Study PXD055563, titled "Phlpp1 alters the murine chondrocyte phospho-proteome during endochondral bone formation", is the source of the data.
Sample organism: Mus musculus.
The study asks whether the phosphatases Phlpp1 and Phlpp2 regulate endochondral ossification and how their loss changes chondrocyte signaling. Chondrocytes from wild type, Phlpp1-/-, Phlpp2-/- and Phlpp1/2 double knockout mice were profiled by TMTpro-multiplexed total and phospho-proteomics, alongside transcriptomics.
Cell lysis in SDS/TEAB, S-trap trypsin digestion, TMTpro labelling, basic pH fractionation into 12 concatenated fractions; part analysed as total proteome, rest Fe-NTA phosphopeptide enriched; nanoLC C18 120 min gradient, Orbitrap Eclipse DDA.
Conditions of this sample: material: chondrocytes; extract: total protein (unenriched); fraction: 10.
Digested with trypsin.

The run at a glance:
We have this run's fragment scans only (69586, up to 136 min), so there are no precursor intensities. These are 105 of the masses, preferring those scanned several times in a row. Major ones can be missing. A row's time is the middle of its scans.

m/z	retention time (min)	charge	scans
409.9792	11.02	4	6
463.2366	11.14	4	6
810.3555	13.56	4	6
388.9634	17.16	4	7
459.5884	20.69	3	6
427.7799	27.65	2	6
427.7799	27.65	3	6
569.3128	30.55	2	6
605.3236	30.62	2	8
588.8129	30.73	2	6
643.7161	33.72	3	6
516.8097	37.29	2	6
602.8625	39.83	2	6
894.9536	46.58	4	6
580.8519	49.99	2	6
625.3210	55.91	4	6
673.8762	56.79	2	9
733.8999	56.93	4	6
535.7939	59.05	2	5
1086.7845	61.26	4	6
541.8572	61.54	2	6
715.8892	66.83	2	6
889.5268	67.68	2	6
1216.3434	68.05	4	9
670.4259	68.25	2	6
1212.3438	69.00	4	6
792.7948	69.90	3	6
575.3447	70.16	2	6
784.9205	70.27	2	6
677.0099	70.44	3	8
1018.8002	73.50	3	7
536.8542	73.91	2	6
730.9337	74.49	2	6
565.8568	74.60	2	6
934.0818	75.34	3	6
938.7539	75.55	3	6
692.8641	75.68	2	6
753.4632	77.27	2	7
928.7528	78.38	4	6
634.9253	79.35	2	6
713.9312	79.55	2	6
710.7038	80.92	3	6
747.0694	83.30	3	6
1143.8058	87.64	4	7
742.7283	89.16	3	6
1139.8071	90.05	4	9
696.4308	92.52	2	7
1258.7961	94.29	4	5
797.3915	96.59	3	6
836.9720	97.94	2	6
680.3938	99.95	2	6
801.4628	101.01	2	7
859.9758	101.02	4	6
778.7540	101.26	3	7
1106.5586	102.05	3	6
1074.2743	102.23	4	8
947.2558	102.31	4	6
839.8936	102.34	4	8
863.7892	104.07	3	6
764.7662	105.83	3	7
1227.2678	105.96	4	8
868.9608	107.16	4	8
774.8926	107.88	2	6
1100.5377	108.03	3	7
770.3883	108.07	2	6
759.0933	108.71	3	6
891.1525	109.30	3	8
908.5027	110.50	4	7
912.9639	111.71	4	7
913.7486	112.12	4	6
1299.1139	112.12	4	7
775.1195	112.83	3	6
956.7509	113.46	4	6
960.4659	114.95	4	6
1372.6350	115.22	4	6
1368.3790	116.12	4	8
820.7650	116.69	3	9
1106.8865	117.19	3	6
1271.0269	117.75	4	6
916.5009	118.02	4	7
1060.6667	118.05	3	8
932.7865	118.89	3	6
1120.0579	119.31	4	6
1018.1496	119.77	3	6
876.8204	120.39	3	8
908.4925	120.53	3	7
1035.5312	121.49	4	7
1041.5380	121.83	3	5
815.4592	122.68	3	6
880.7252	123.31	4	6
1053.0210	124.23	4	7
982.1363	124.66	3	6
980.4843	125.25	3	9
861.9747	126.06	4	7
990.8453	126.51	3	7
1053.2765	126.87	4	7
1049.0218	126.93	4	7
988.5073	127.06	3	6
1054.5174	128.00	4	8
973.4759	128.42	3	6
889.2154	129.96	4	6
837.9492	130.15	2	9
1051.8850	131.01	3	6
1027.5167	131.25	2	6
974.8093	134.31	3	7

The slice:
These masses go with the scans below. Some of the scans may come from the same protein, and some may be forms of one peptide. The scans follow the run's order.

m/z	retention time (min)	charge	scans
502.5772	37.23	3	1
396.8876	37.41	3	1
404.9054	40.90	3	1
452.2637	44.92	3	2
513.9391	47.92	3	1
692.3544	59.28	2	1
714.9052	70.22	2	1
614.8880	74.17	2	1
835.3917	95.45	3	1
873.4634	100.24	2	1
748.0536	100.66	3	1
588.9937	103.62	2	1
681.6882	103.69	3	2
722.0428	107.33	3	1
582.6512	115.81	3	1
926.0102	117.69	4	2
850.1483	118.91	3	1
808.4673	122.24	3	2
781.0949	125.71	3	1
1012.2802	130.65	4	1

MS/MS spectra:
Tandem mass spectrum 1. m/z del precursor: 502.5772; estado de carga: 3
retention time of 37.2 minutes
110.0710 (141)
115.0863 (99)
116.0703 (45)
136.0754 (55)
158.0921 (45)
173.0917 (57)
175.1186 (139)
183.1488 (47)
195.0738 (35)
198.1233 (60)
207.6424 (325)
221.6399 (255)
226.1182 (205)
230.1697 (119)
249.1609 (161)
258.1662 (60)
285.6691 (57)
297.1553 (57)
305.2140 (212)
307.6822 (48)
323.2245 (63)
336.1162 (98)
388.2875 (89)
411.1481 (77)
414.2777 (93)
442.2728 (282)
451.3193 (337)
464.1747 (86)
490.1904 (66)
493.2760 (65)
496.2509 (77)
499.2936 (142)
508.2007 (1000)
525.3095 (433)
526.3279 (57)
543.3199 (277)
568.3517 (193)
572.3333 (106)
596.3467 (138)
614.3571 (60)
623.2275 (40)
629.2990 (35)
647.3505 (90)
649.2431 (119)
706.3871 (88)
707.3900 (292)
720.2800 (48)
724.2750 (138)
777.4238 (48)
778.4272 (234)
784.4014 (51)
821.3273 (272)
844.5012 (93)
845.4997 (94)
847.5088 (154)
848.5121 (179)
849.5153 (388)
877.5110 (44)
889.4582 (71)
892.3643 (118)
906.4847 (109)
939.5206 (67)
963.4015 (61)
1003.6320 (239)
Annotation: 116.07 is y1, 173.09 is y2, 411.15 is y4, 508.20 is y5, 623.23 is y6, 724.28 is y7, 821.33 is y8, 892.36 is y9, 963.40 is y10, 442.27 is b1, 221.64 is b1(2+), 543.32 is b2, 614.36 is b3, 307.68 is b3(2+), 490.19 is y5-18, 525.31 is b2-18, 596.35 is b3-18, 414.28 is a1, 336.12 is internal PTD(na), 649.24 is internal PTDPTD(na), 110.07 is imm. H, 305.21 is cleaved tag
Top hit: (tmtpro)-HTAAPTDPTDGP, carrying a sodium ion in place of a proton (+21.982 Da) at an undetermined site, probability 90%
Source protein: Proteolipid protein 2 (Plp2, Q9R1Q7)

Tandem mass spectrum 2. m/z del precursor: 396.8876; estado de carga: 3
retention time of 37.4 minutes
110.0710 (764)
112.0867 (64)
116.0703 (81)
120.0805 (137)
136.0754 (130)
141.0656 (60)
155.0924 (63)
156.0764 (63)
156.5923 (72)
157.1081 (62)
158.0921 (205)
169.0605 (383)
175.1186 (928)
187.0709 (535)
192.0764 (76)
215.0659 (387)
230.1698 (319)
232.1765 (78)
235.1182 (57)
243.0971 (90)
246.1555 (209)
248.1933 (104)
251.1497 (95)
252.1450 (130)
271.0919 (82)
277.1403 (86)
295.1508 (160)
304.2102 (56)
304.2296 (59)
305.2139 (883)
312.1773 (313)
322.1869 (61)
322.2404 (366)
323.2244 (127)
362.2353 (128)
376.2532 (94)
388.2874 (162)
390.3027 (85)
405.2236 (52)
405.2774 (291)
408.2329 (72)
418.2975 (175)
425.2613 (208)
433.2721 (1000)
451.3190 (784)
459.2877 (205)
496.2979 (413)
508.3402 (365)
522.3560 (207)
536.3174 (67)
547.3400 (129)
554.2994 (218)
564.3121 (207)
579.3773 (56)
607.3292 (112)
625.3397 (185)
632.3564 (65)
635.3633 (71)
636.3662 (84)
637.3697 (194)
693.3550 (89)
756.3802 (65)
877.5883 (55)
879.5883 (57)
Annotation: 175.12 is y1, 312.18 is y2, 156.59 is y2(2+), 425.26 is y3, 496.30 is y4, 625.34 is y5, 756.38 is y6, 433.27 is b1, 564.31 is b2, 693.36 is b3, 157.11 is y1-18, 158.09 is y1-17, 295.15 is y2-17, 408.23 is y3-17, 607.33 is y5-18, 405.28 is a1, 536.32 is a2, 322.19 is internal ALH, 110.07 is imm. H, 112.09 is imm. R-17, 305.21 is cleaved tag
Top hit: (tmtpro)-QMEALHR, probability 99%
Source protein: Small ribosomal subunit protein uS2m (Mrps2, Q924T2)

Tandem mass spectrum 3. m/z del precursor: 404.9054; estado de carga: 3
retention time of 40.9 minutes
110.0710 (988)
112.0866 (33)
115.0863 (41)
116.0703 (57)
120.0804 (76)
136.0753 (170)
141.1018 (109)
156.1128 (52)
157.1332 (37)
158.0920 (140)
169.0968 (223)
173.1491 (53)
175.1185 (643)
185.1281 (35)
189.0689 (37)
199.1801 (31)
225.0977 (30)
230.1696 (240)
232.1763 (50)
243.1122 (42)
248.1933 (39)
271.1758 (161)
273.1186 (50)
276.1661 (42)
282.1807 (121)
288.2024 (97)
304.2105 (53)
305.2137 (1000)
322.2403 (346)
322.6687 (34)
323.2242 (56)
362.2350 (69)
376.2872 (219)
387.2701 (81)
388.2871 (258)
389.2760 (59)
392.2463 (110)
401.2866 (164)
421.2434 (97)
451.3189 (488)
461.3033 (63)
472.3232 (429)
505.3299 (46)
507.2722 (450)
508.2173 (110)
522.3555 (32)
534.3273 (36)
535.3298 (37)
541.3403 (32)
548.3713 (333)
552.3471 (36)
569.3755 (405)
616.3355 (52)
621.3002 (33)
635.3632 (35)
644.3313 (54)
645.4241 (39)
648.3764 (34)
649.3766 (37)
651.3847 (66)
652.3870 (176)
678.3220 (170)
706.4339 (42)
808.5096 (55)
Annotation: 175.12 is y1, 288.20 is y2, 401.29 is y3, 472.32 is y4, 569.38 is y5, 706.43 is y6, 392.25 is b1, 507.27 is b2, 644.33 is b3, 322.67 is b3(2+), 158.09 is y1-17, 271.18 is y2-17, 552.35 is y5-17, 616.34 is a3, 141.10 is internal PA-28, 157.13 is internal AI-28, 169.10 is internal PA, 185.13 is internal AI, 282.18 is internal PAI, 110.07 is imm. H, 112.09 is imm. R-17, 305.21 is cleaved tag
Top hit: (tmtpro)-SDHPAILR, probability 99%
Source protein: Platelet-derived growth factor receptor beta (Pdgfrb, P05622)

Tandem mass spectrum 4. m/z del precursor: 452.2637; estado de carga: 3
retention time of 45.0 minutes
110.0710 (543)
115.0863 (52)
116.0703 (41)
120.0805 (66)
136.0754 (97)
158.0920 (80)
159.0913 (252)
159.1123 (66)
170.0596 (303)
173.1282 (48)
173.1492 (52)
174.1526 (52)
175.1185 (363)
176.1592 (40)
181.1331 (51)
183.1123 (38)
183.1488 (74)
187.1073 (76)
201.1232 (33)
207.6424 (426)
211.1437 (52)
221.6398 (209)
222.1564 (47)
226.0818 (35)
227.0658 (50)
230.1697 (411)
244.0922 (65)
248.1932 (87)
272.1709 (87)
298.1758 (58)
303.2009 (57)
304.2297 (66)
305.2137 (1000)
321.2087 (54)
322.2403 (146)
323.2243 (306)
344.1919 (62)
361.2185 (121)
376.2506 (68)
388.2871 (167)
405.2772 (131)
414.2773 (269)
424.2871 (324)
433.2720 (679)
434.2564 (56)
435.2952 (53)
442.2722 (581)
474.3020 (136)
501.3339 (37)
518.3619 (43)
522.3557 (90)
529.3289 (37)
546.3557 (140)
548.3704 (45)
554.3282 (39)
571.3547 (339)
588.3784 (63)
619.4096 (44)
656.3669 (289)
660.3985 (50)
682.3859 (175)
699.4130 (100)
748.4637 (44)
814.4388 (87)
Annotation: 175.12 is y1, 361.22 is y3, 474.30 is y4, 571.35 is y5, 699.41 is y6, 814.44 is y7, 442.27 is b1, 221.64 is b1(2+), 656.37 is b3, 158.09 is y1-17, 344.19 is y3-17, 554.33 is y5-17, 682.39 is y6-17, 414.28 is a1, 298.18 is internal PLS, 110.07 is imm. H, 305.21 is cleaved tag
Top hit: (tmtpro)-HVDQPLSVR, probability 99%
Source protein: Platelet-derived growth factor receptor beta (Pdgfrb, P05622)

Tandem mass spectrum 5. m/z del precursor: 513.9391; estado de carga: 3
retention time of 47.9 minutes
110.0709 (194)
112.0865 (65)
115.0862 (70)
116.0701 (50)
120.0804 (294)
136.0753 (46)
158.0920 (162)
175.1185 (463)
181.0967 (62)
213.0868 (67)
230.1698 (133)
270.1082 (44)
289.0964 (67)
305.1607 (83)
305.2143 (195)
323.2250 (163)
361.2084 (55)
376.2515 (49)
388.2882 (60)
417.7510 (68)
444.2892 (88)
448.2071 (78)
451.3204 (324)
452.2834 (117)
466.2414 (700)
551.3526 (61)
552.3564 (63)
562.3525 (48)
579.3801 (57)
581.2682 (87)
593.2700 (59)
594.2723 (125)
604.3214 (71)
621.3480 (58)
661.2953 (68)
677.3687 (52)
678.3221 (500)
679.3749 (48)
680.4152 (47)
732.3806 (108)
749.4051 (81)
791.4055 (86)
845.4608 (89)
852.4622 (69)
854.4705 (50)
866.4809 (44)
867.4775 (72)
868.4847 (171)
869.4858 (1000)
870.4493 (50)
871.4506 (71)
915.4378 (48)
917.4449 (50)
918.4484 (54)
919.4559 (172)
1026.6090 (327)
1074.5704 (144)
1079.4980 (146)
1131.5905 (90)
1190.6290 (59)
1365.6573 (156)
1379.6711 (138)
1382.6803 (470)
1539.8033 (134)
Annotation: 175.12 is y1, 466.24 is y4, 581.27 is y5, 678.32 is y6, 791.41 is y7, 919.46 is y8, 1079.50 is y9, 621.35 is b2, 749.41 is b3, 1074.57 is b6, 1131.59 is b7, 158.09 is y1-17, 305.16 is y2-17, 661.30 is y6-17, 604.32 is b2-17, 732.38 is b3-17, 845.46 is b4-17, 1539.80 is precursor, 270.11 is internal PDG, 112.09 is imm. R-17, 120.08 is imm. F, 305.21 is cleaved tag
Top hit: (tmtpro)-RC(cam)QLPDGSFR, probability 99%
Source protein: U5 small nuclear ribonucleoprotein 200 kDa helicase (Snrnp200, Q6P4T2)

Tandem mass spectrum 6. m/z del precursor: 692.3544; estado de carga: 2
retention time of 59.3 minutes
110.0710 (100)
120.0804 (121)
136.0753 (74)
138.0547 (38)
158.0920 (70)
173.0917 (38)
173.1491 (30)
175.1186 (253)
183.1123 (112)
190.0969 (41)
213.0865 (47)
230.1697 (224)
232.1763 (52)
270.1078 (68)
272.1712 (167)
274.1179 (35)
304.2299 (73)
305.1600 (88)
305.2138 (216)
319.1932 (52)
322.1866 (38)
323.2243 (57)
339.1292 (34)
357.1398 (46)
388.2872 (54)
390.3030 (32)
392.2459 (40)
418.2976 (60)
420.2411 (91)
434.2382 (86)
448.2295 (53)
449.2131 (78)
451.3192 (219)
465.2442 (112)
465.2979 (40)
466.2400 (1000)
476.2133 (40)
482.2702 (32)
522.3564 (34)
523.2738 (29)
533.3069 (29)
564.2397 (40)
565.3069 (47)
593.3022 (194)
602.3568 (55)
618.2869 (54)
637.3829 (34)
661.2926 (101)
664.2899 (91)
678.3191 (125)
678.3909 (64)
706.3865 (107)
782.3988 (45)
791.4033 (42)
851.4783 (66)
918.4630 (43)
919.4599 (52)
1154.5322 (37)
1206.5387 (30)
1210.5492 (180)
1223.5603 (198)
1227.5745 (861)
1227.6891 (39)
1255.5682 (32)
Relative to scan 5, this peptide measures about 156.10 Da lighter. Shared peaks include scan 5's y1, y4, y6, y7 and y8. Moved by the same mass: scan 5's b2 to 465.24 (b1 here), b3 to 593.30 (b2 here), b6 to 918.46 (b5 here).
Annotation: 175.12 is y1, 322.19 is y2, 466.24 is y4, 678.32 is y6, 791.40 is y7, 919.46 is y8, 465.24 is b1, 593.30 is b2, 706.39 is b3, 918.46 is b5, 158.09 is y1-17, 305.16 is y2-17, 448.23 is y4-18, 449.21 is y4-17, 564.24 is y5-17, 661.29 is y6-17, 565.31 is a2, 678.39 is a3, 270.11 is internal PDG, 357.14 is internal PDGS, 120.08 is imm. F, 305.21 is cleaved tag
Top hit: (tmtpro)-C(cam)QLPDGSFR, probability 99%
Source protein: U5 small nuclear ribonucleoprotein 200 kDa helicase (Snrnp200, Q6P4T2)

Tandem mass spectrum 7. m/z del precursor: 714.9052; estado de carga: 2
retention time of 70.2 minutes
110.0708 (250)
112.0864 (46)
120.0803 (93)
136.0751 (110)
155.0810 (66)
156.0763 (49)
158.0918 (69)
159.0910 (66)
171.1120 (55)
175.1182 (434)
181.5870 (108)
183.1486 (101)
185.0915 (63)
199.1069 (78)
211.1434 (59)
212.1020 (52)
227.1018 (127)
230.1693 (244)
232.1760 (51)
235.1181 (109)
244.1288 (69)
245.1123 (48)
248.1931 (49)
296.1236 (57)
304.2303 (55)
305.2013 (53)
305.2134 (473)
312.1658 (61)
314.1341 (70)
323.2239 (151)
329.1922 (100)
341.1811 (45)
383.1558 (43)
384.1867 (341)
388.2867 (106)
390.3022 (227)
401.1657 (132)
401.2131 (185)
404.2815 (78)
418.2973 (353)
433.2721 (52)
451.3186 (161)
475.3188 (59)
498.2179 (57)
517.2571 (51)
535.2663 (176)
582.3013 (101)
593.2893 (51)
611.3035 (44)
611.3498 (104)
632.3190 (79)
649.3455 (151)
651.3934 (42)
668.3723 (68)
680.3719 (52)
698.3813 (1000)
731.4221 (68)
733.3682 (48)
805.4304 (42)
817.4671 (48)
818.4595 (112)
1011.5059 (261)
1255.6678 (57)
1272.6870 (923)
Annotation: 175.12 is y1, 401.21 is y3, 611.35 is y5, 698.38 is y6, 1011.51 is y9, 418.30 is b1, 731.42 is b4, 818.46 is b5, 158.09 is y1-17, 384.19 is y3-17, 680.37 is y6-18, 341.18 is y6-17(2+), 390.30 is a1, 296.12 is internal PTD-18, 314.13 is internal PTD, 401.17 is internal PTDS, 498.22 is internal PTDSP, 611.30 is internal PTDSPI, 112.09 is imm. R-17, 305.21 is cleaved tag
Top hit: (tmtpro)-LPTDSPIPER, probability 95%
Source protein: Exostosin-2 (Ext2, P70428)

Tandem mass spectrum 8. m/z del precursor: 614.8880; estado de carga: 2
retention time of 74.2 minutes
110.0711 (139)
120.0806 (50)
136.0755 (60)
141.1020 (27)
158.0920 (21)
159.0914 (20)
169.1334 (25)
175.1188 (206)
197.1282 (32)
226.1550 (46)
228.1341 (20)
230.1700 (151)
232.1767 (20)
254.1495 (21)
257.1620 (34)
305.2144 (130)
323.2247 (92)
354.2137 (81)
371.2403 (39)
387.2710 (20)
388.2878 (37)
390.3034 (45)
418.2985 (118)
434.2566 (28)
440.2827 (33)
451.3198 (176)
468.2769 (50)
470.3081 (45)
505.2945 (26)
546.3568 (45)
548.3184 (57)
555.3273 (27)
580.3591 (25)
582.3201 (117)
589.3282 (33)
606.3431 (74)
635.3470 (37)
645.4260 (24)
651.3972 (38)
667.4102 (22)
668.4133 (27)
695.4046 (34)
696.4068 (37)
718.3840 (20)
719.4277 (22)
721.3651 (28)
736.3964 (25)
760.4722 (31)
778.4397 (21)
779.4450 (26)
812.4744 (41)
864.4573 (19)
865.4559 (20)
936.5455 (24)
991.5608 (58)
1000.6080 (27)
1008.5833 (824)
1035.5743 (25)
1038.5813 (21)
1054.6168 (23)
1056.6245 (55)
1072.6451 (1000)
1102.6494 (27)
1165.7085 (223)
Annotation: 175.12 is y1, 371.24 is y3, 470.31 is y4, 418.30 is b1, 546.36 is b2, 645.43 is b3, 158.09 is y1-17, 257.16 is y2-17, 354.21 is y3-17, 390.30 is a1, 305.21 is cleaved tag
Top hit: (tmtpro)-LQVNVPVR, probability 90%
Source protein: Platelet-derived growth factor receptor beta (Pdgfrb, P05622)

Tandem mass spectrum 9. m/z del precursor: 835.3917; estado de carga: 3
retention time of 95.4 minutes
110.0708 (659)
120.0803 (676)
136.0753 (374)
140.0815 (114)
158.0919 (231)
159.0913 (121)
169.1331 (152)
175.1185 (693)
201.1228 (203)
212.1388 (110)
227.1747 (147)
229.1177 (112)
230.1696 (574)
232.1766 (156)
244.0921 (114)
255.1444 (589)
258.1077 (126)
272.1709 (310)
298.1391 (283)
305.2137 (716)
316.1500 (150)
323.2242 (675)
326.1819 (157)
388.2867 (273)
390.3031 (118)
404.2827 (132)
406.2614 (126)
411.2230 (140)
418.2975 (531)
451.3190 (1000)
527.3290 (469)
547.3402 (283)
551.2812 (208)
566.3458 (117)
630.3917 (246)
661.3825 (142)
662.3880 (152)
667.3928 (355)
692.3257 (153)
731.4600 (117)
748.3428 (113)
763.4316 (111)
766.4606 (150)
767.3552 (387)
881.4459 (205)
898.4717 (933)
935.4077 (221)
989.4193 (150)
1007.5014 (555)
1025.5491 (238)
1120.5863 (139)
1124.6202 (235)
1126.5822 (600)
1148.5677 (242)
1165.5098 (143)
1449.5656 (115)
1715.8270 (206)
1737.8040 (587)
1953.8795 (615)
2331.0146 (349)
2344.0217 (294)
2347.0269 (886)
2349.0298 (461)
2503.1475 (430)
Annotation: 175.12 is y1, 272.17 is y2, 527.33 is y5, 898.47 is y9, 1126.58 is y11, 748.34 is y14(2+), 1737.80 is y16, 1953.88 is y18, 551.28 is b2, 767.36 is b4, 158.09 is y1-17, 255.14 is y2-17, 326.18 is y3-17, 881.45 is y9-17, 244.09 is internal GGE, 258.11 is internal GEA, 305.21 is cleaved tag
Top hit: (tmtpro)-MDTDLETMDLDQGGEALAPR and a sodium ion in place of a proton (+21.982 Da), position not fixed by the fragments, probability 40%
Source protein: U5 small nuclear ribonucleoprotein 200 kDa helicase (Snrnp200, Q6P4T2), if the peptide is right

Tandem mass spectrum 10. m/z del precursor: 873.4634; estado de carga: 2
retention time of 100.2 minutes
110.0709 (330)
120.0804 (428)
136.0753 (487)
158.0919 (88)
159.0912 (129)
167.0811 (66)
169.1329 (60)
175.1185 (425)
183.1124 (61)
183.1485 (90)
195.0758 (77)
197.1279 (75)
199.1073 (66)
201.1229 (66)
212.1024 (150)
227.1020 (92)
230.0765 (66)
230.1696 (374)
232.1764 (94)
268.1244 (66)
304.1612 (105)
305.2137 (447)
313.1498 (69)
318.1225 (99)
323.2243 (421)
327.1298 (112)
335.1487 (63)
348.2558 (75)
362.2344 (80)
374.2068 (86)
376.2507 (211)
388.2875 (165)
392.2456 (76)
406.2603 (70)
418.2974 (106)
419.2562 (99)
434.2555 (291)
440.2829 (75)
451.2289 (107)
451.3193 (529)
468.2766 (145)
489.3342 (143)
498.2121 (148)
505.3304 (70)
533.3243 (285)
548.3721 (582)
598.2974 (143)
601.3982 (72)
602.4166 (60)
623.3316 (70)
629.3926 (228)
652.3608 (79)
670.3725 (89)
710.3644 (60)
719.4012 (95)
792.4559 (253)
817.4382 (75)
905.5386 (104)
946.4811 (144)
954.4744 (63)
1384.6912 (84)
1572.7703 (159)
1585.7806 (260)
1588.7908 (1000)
Annotation: 175.12 is y1, 335.15 is y2, 498.21 is y3, 954.47 is y7, 1384.69 is y11, 362.23 is b1, 419.26 is b2, 629.39 is b4, 792.46 is b5, 905.54 is b6, 158.09 is y1-17, 318.12 is y2-17, 601.40 is a4, 374.21 is internal PIY, 136.08 is imm. Y, 305.21 is cleaved tag
Top hit: (tmtpro)-GGPIYIITEYC(cam)R, probability 99%
Source protein: Platelet-derived growth factor receptor beta (Pdgfrb, P05622)

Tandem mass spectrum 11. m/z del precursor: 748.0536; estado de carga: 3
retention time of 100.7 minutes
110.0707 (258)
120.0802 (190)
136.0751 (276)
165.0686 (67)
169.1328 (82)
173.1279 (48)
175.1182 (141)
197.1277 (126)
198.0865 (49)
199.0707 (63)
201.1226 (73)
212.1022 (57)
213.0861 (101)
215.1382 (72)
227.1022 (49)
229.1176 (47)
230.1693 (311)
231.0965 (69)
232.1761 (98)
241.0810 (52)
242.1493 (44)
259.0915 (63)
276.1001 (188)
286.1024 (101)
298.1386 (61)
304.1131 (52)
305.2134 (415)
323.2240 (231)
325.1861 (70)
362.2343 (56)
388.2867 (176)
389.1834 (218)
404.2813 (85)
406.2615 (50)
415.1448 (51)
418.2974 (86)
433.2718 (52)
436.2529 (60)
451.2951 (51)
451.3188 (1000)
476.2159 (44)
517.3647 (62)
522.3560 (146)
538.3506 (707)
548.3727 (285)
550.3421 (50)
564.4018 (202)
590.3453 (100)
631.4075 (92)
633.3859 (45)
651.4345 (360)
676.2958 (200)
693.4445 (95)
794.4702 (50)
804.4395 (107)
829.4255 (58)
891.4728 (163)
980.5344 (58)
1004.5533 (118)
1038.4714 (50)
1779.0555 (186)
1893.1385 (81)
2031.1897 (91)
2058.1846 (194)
Annotation: 451.32 is y1, 538.35 is y2, 651.43 is y3, 276.10 is b2, 389.18 is b3, 476.22 is b4, 676.30 is b6, 212.10 is b2-64, 325.19 is b3-64, 286.10 is internal SDT-18, 304.11 is internal SDT, 305.21 is cleaved tag
Top hit: M(ox)QLSAELQSDTEEILSK(tmtpro), probability 90%
Source protein: U5 small nuclear ribonucleoprotein 200 kDa helicase (Snrnp200, Q6P4T2)

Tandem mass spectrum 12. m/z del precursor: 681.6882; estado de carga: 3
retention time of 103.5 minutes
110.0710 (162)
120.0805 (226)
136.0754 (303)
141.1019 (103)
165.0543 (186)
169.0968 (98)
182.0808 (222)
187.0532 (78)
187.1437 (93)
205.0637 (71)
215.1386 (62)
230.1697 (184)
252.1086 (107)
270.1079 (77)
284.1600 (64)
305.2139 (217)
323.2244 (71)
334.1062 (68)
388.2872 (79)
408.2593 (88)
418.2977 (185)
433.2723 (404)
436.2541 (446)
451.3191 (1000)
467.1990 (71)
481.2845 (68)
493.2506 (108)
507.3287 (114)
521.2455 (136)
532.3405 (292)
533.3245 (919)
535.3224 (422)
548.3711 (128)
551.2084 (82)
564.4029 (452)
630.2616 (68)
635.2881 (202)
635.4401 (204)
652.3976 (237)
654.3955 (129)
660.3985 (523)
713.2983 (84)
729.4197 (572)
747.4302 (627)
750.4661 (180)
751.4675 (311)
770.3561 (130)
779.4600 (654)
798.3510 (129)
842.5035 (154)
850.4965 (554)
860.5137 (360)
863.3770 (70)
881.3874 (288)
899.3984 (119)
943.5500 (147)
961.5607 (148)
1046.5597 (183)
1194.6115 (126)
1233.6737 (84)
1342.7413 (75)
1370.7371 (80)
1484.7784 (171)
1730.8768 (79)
Annotation: 182.08 is y1, 418.30 is b1, 533.32 is b2, 779.46 is b4, 850.50 is b5, 1233.67 is b10, 1370.74 is b11, 1484.78 is b12, 1730.88 is b14-18, 652.40 is a3, 751.47 is a4, 1342.74 is a11, 252.11 is internal GGH, 521.25 is internal PATGGH, 110.07 is imm. H, 120.08 is imm. F, 136.08 is imm. Y, 305.21 is cleaved tag
Top hit: (tmtpro)-LDFVAPATGGHNYTLY, probability 99%
Source protein: U5 small nuclear ribonucleoprotein 200 kDa helicase (Snrnp200, Q6P4T2)

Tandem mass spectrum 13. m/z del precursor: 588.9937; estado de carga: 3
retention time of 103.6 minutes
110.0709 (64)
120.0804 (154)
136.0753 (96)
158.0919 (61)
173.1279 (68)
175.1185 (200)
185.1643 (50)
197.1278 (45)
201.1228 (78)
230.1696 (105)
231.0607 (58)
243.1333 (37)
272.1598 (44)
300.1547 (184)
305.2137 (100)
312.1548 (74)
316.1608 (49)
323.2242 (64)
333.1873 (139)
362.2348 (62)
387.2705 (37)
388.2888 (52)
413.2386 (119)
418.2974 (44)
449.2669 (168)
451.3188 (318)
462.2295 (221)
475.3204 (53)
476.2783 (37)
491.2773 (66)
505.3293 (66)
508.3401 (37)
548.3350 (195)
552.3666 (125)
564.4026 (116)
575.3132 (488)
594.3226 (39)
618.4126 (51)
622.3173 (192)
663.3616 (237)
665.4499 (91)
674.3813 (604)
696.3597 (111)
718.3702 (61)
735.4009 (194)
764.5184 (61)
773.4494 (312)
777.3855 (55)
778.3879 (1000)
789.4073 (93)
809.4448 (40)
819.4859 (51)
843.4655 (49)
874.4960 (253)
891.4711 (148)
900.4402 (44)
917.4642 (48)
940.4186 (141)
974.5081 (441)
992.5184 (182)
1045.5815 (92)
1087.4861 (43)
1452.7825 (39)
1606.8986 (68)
Annotation: 175.12 is y1, 333.19 is y3, 462.23 is y4, 575.31 is y5, 674.38 is y6, 773.45 is y7, 874.50 is y8, 362.23 is b1, 449.27 is b2, 548.34 is b3, 663.36 is b4, 778.39 is b5, 891.47 is b6, 992.52 is b7, 158.09 is y1-17, 316.16 is y3-17, 974.51 is b7-18, 173.13 is internal TV-28, 201.12 is internal TV, 231.06 is internal DD, 243.13 is internal LE, 305.21 is cleaved tag
Top hit: (tmtpro)-GSVDDLTVVLESAR, probability 99%
Source protein: URB2 ribosome biogenesis 2 homolog (S. cerevisiae) (Urb2, E9Q7L1)

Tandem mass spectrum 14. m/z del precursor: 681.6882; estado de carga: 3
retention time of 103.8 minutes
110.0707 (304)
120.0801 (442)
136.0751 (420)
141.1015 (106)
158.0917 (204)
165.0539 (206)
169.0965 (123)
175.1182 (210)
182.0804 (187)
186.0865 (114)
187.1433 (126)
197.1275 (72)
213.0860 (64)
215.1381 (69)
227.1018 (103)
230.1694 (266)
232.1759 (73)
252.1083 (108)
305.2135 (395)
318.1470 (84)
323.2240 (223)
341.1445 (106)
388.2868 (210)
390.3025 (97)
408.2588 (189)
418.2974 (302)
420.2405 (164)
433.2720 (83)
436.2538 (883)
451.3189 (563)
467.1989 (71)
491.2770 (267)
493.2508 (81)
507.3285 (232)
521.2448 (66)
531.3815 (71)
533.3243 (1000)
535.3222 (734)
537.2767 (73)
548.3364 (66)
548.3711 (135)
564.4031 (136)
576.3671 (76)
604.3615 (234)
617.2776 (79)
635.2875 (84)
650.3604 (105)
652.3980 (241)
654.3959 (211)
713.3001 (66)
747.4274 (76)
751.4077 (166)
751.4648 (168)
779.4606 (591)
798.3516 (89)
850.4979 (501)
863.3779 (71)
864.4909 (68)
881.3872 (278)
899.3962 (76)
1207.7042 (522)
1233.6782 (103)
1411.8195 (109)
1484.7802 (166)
Same precursor as scan 12 and at about the same time. The peaks in common include that scan's b1, b2, b4, b5, b10, b12 and y1.
Annotation: 182.08 is y1, 418.30 is b1, 533.32 is b2, 779.46 is b4, 850.50 is b5, 1233.68 is b10, 1484.78 is b12, 390.30 is a1, 652.40 is a3, 751.46 is a4, 252.11 is internal GGH, 521.24 is internal PATGGH, 110.07 is imm. H, 120.08 is imm. F, 136.08 is imm. Y, 305.21 is cleaved tag
Top hit: (tmtpro)-LDFVAPATGGHNYTLY, probability 80%
Source protein: U5 small nuclear ribonucleoprotein 200 kDa helicase (Snrnp200, Q6P4T2), if the peptide is right

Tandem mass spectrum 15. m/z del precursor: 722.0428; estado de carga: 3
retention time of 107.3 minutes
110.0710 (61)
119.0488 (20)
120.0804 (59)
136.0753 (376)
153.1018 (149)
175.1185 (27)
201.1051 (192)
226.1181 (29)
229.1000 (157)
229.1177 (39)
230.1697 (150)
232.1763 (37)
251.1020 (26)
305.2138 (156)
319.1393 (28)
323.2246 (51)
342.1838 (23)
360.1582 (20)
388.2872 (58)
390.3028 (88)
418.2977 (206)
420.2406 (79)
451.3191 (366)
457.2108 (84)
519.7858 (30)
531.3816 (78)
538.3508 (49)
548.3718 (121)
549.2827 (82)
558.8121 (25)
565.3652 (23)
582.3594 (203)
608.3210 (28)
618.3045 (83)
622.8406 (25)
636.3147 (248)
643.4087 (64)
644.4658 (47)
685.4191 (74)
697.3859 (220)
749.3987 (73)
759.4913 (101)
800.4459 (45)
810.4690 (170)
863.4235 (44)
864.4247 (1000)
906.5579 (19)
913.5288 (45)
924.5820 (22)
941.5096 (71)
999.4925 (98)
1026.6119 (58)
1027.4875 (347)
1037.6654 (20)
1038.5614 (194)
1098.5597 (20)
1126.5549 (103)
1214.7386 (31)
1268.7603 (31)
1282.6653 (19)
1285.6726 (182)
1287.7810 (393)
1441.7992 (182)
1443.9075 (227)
Annotation: 451.32 is y1, 582.36 is y2, 697.39 is y3, 810.47 is y4, 941.51 is y5, 1038.56 is y6, 519.79 is y6(2+), 420.24 is b1, 549.28 is b2, 636.31 is b3, 749.40 is b4, 864.42 is b5, 1027.49 is b6, 1126.55 is b7, 618.30 is b3-18, 608.32 is a3, 999.49 is a6, 1098.56 is a7, 201.11 is internal PM-28, 229.10 is internal PM, 229.12 is internal ID, 342.18 is internal PML, 360.16 is internal MLD, 457.21 is internal PMLD, 136.08 is imm. Y, 305.21 is cleaved tag
Top hit: (tmtpro)-DESIDYVPMLDMK(tmtpro), probability 99%
Source protein: Platelet-derived growth factor receptor beta (Pdgfrb, P05622)

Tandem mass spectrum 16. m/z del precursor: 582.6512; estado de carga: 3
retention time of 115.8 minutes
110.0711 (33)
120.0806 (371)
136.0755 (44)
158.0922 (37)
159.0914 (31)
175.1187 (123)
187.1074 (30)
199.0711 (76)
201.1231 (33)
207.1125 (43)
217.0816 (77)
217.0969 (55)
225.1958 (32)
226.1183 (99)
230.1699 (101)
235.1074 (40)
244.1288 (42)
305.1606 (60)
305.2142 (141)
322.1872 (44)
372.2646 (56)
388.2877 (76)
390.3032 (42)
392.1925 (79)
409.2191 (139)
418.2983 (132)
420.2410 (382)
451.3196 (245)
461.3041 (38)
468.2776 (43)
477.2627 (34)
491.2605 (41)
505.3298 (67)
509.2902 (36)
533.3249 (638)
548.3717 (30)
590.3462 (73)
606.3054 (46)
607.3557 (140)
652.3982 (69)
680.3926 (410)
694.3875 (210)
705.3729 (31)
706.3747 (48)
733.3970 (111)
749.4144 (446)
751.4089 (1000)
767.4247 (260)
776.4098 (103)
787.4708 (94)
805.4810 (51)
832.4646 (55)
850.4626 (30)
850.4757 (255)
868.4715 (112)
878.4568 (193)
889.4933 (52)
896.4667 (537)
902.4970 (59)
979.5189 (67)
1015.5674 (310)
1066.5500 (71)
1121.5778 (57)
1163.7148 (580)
Annotation: 175.12 is y1, 322.19 is y2, 409.22 is y3, 607.36 is y5, 694.39 is y6, 751.41 is y7, 850.48 is y8, 979.52 is y9, 1066.55 is y10, 420.24 is b1, 533.32 is b2, 680.39 is b3, 767.42 is b4, 896.47 is b5, 158.09 is y1-17, 305.16 is y2-17, 392.19 is y3-17, 491.26 is y4-17, 733.40 is y7-18, 832.46 is y8-18, 749.41 is b4-18, 878.46 is b5-18, 1121.58 is b8-18, 505.33 is a2, 652.40 is a3, 868.47 is a5, 187.11 is internal SV, 199.07 is internal SE-18, 207.11 is internal FS-28, 217.08 is internal SE, 217.10 is internal FS-18, 226.12 is internal VGS-18, 235.11 is internal FS, 244.13 is internal VGS, 120.08 is imm. F, 305.21 is cleaved tag
Top hit: (tmtpro)-DIFSEVGSVVSFR, probability 99%
Source protein: Cleavage stimulation factor subunit 2 tau variant (Cstf2t, Q8C7E9)

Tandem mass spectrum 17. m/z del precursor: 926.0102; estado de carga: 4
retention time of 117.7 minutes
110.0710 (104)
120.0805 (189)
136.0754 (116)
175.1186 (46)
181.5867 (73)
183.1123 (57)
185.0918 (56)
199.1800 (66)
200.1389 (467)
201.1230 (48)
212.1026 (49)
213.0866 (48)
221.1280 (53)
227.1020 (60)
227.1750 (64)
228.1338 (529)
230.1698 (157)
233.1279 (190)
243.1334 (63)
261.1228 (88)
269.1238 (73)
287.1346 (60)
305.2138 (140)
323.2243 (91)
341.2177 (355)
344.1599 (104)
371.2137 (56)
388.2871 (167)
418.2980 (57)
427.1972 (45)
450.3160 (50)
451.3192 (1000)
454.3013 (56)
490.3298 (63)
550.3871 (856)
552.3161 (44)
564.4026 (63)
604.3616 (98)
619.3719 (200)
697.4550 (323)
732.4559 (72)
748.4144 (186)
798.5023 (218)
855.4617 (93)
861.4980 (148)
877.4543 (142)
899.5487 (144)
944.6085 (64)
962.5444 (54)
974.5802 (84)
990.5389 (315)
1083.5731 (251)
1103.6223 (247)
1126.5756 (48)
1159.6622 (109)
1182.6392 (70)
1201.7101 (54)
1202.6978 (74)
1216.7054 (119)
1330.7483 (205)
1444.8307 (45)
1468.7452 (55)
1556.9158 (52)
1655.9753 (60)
Annotation: 451.32 is y1, 550.39 is y2, 697.46 is y3, 798.50 is y4, 899.55 is y5, 1159.66 is y7, 228.13 is b2, 341.22 is b3, 454.30 is b4, 1201.71 is b8, 1330.75 is b9, 1556.92 is b11, 1655.98 is b12, 200.14 is a2, 183.11 is internal TV-18, 185.09 is internal DP-28, 199.18 is internal II-28, 201.12 is internal TV, 213.09 is internal DP, 227.18 is internal II, 233.13 is internal PY-28, 243.13 is internal LE, 261.12 is internal PY, 269.12 is internal GQT-18, 287.13 is internal GQT, 490.33 is internal GK(tmtpro), 619.37 is internal EGK(tmtpro), 732.46 is internal GK(tmtpro)EI, 748.41 is internal EEGK(tmtpro), 120.08 is imm. F, 136.08 is imm. Y, 305.21 is cleaved tag
Top hit: NIILEEGK(tmtpro)EILVGDVGQTVDDPYTTFVK(tmtpro), probability 90%
Source protein: Cofilin-1 (Cfl1, P18760)

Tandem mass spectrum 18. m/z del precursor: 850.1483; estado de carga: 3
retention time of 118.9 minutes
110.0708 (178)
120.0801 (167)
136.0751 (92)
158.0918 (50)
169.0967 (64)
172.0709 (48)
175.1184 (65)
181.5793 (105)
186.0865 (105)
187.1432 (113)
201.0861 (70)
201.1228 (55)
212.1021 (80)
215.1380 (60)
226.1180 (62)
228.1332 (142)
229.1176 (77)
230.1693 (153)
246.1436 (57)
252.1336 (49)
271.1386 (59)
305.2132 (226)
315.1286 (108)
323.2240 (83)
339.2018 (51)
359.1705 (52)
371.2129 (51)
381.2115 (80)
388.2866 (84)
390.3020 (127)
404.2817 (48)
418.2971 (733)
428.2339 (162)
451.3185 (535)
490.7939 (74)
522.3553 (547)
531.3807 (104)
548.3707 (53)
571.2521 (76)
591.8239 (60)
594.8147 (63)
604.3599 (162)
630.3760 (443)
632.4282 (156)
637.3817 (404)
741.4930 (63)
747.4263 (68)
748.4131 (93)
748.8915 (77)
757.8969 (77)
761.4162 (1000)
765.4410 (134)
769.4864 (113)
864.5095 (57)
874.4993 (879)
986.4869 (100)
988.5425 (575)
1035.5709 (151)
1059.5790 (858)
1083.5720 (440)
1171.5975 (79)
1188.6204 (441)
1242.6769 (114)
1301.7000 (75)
Annotation: 451.32 is y1, 522.36 is y2, 637.38 is y3, 765.44 is y4, 864.51 is y5, 1035.57 is y7, 418.30 is b1, 630.38 is b3, 761.42 is b4, 874.50 is b5, 988.54 is b6, 1059.58 is b7, 1188.62 is b8, 1301.70 is b9, 747.43 is y4-18, 748.41 is y4-17, 1171.60 is b8-17, 390.30 is a1, 158.09 is internal NA-28, 172.07 is internal GN, 186.09 is internal NA, 201.09 is internal AE, 228.13 is internal LN, 271.14 is internal GNV, 315.13 is internal NAE, 359.17 is internal MLN, 571.25 is internal PDMLN, 305.21 is cleaved tag
Top hit: (tmtpro)-LPDMLNAEIVLGNVQN(deam)AK(tmtpro), probability 99%
Source protein: U5 small nuclear ribonucleoprotein 200 kDa helicase (Snrnp200, Q6P4T2)

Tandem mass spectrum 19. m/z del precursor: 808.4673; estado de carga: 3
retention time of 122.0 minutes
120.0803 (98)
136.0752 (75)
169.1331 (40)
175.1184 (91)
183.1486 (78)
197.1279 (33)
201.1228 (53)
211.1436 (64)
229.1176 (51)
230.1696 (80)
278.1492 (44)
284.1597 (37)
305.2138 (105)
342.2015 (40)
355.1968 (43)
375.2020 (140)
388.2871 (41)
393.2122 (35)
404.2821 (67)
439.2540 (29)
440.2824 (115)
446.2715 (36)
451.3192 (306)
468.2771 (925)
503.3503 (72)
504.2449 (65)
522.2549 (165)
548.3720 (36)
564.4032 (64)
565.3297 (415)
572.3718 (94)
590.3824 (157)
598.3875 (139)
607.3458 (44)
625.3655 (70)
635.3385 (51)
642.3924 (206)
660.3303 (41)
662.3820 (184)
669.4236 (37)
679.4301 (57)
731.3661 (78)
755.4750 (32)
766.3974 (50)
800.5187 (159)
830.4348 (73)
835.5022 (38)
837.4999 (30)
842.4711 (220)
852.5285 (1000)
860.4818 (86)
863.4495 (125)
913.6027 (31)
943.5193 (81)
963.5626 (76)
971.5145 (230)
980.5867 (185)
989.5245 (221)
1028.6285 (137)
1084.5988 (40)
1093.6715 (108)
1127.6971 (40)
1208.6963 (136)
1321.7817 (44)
Annotation: 175.12 is y1, 446.27 is y4, 642.39 is y6, 755.48 is y7, 852.53 is y8, 980.59 is y9, 1093.67 is y10, 1208.70 is y11, 1321.78 is y12, 468.28 is b1, 565.33 is b2, 662.38 is b3, 860.48 is b5, 989.52 is b6, 625.37 is y6-17, 835.50 is y8-17, 963.56 is y9-17, 842.47 is b5-18, 971.51 is b6-18, 1084.60 is b7-18, 440.28 is a1, 169.13 is internal PV-28, 183.15 is internal PL-28, 197.13 is internal PV, 201.12 is internal LD-28, 211.14 is internal PL, 229.12 is internal LD, 284.16 is internal PVS, 342.20 is internal LLD, 355.20 is internal PVSA, 393.21 is internal PPPT, 522.25 is internal PPPTE, 635.34 is internal PPPTEL, 136.08 is imm. Y, 305.21 is cleaved tag
Top hit: (tmtpro)-YPPPTELLDLQPLPVSALR, probability 99%
Source protein: U5 small nuclear ribonucleoprotein 200 kDa helicase (Snrnp200, Q6P4T2)
Likely also present: (tmtpro)-VVSPIIDVINM(ox)DNFQYVGASADLK(tmtpro) (4+, m/z 808.94): 451.32 is y1, 503.35 is b2, 564.40 is y2, 590.38 is b3, 679.43 is y3, 800.52 is b5, 837.50 is y5, 913.60 is b6, 1028.63 is b7, 1127.70 is b8

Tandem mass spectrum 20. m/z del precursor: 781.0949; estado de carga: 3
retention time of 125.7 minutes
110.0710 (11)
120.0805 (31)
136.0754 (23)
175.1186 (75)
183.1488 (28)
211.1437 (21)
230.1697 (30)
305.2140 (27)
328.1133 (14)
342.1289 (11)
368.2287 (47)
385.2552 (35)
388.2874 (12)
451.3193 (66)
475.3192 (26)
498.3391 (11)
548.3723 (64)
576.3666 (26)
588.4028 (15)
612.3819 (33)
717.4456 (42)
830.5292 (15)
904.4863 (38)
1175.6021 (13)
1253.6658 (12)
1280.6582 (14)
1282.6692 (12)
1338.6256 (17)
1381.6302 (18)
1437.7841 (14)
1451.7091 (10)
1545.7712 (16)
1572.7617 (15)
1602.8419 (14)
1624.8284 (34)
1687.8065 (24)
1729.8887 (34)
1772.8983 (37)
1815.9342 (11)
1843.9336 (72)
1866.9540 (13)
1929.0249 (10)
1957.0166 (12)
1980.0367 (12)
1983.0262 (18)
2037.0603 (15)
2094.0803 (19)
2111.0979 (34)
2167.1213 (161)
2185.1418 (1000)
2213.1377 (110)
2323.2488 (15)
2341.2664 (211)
Annotation: no assignments
Top hit: none found

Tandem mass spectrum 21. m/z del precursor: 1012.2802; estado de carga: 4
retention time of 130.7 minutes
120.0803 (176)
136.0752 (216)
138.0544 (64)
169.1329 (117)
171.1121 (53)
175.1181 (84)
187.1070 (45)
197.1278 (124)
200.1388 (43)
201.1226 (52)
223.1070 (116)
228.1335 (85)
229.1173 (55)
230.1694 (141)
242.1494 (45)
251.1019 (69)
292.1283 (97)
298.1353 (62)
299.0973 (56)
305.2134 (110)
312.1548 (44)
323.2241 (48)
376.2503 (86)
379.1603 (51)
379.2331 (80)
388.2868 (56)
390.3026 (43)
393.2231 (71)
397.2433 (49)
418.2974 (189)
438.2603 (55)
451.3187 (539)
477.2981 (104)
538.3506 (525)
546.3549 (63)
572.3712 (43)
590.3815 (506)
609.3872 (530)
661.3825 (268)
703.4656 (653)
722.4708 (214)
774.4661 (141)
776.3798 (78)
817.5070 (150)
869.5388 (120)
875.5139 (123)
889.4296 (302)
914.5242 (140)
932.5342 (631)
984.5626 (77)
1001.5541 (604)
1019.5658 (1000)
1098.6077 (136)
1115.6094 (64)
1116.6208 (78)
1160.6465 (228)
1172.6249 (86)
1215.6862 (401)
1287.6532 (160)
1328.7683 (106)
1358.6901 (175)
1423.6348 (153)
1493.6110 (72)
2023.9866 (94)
Annotation: 451.32 is y1, 538.35 is y2, 609.39 is y3, 722.47 is y4, 869.54 is y5, 984.56 is y6, 1115.61 is y7, 1172.62 is y8, 1287.65 is y9, 1358.69 is y10, 376.25 is b1, 477.30 is b2, 590.38 is b3, 703.47 is b4, 817.51 is b5, 932.53 is b6, 1019.57 is b7, 1116.62 is b8, 1215.69 is b9, 1328.77 is b10, 572.37 is b3-18, 914.52 is b6-18, 1001.55 is b7-18, 1098.61 is b8-18, 169.13 is internal PV-28, 171.11 is internal VA, 197.13 is internal PV, 200.14 is internal IN-28, 201.12 is internal LS, 223.11 is internal SY-28, 228.13 is internal IN, 229.12 is internal DL, 251.10 is internal SY, 292.13 is internal YQ, 379.16 is internal SYQ, 397.24 is internal SPVL, 120.08 is imm. F, 136.08 is imm. Y, 305.21 is cleaved tag
Top hit: (tmtpro)-ATLINDSPVLSYTDLVGFSYQVAN(deam)GMDFLASK(tmtpro), probability 90%
Source protein: Platelet-derived growth factor receptor beta (Pdgfrb, P05622)

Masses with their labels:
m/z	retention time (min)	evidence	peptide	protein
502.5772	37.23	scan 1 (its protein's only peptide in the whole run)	(tmtpro)-HTAAPTDPTDGP and a sodium ion in place of a proton (+21.982 Da), position not fixed by the fragments	Plp2 (rests on one peptide)
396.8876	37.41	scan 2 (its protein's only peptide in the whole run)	(tmtpro)-QMEALHR	Mrps2 (rests on one peptide)
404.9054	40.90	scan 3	(tmtpro)-SDHPAILR	Pdgfrb
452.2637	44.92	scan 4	(tmtpro)-HVDQPLSVR	Pdgfrb
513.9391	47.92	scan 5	(tmtpro)-RC(cam)QLPDGSFR	Snrnp200
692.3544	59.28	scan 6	(tmtpro)-C(cam)QLPDGSFR	Snrnp200
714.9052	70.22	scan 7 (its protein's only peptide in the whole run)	(tmtpro)-LPTDSPIPER	Ext2 (rests on one peptide)
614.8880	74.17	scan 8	(tmtpro)-LQVNVPVR	Pdgfrb
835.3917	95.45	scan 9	(tmtpro)-MDTDLETMDLDQGGEALAPR plus a sodium ion in place of a proton (+21.982 Da), site not determined (only a guess)	Snrnp200, if the peptide is right
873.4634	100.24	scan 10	(tmtpro)-GGPIYIITEYC(cam)R	Pdgfrb
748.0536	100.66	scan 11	M(ox)QLSAELQSDTEEILSK(tmtpro)	Snrnp200
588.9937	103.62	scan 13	(tmtpro)-GSVDDLTVVLESAR	Urb2
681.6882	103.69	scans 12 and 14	(tmtpro)-LDFVAPATGGHNYTLY	Snrnp200
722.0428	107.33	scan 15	(tmtpro)-DESIDYVPMLDMK(tmtpro)	Pdgfrb
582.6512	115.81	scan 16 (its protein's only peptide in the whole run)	(tmtpro)-DIFSEVGSVVSFR	Cstf2t (rests on one peptide)
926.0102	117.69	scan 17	NIILEEGK(tmtpro)EILVGDVGQTVDDPYTTFVK(tmtpro)	Cfl1
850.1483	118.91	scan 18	(tmtpro)-LPDMLNAEIVLGNVQN(deam)AK(tmtpro)	Snrnp200
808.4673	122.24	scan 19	(tmtpro)-YPPPTELLDLQPLPVSALR	Snrnp200
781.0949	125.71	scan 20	unknown	-
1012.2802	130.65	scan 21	(tmtpro)-ATLINDSPVLSYTDLVGFSYQVAN(deam)GMDFLASK(tmtpro)	Pdgfrb

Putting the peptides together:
- Scans 3, 4, 8, 10, 15 and 21: 6 peptides of Platelet-derived growth factor receptor beta (Pdgfrb, P05622). These scans cover residues 410-417, 498-506, 673-684, 745-757, 788-819 and 979-986 of its 1098 residues.
- Scans 5, 6, 11, 12, 18 and 19: 6 peptides of U5 small nuclear ribonucleoprotein 200 kDa helicase (Snrnp200, Q6P4T2). These scans cover residues 427-436, 897-914, 1295-1313, 1902-1918 and 2092-2107 of its 2136 residues. Scans 9 and 14 may belong here too.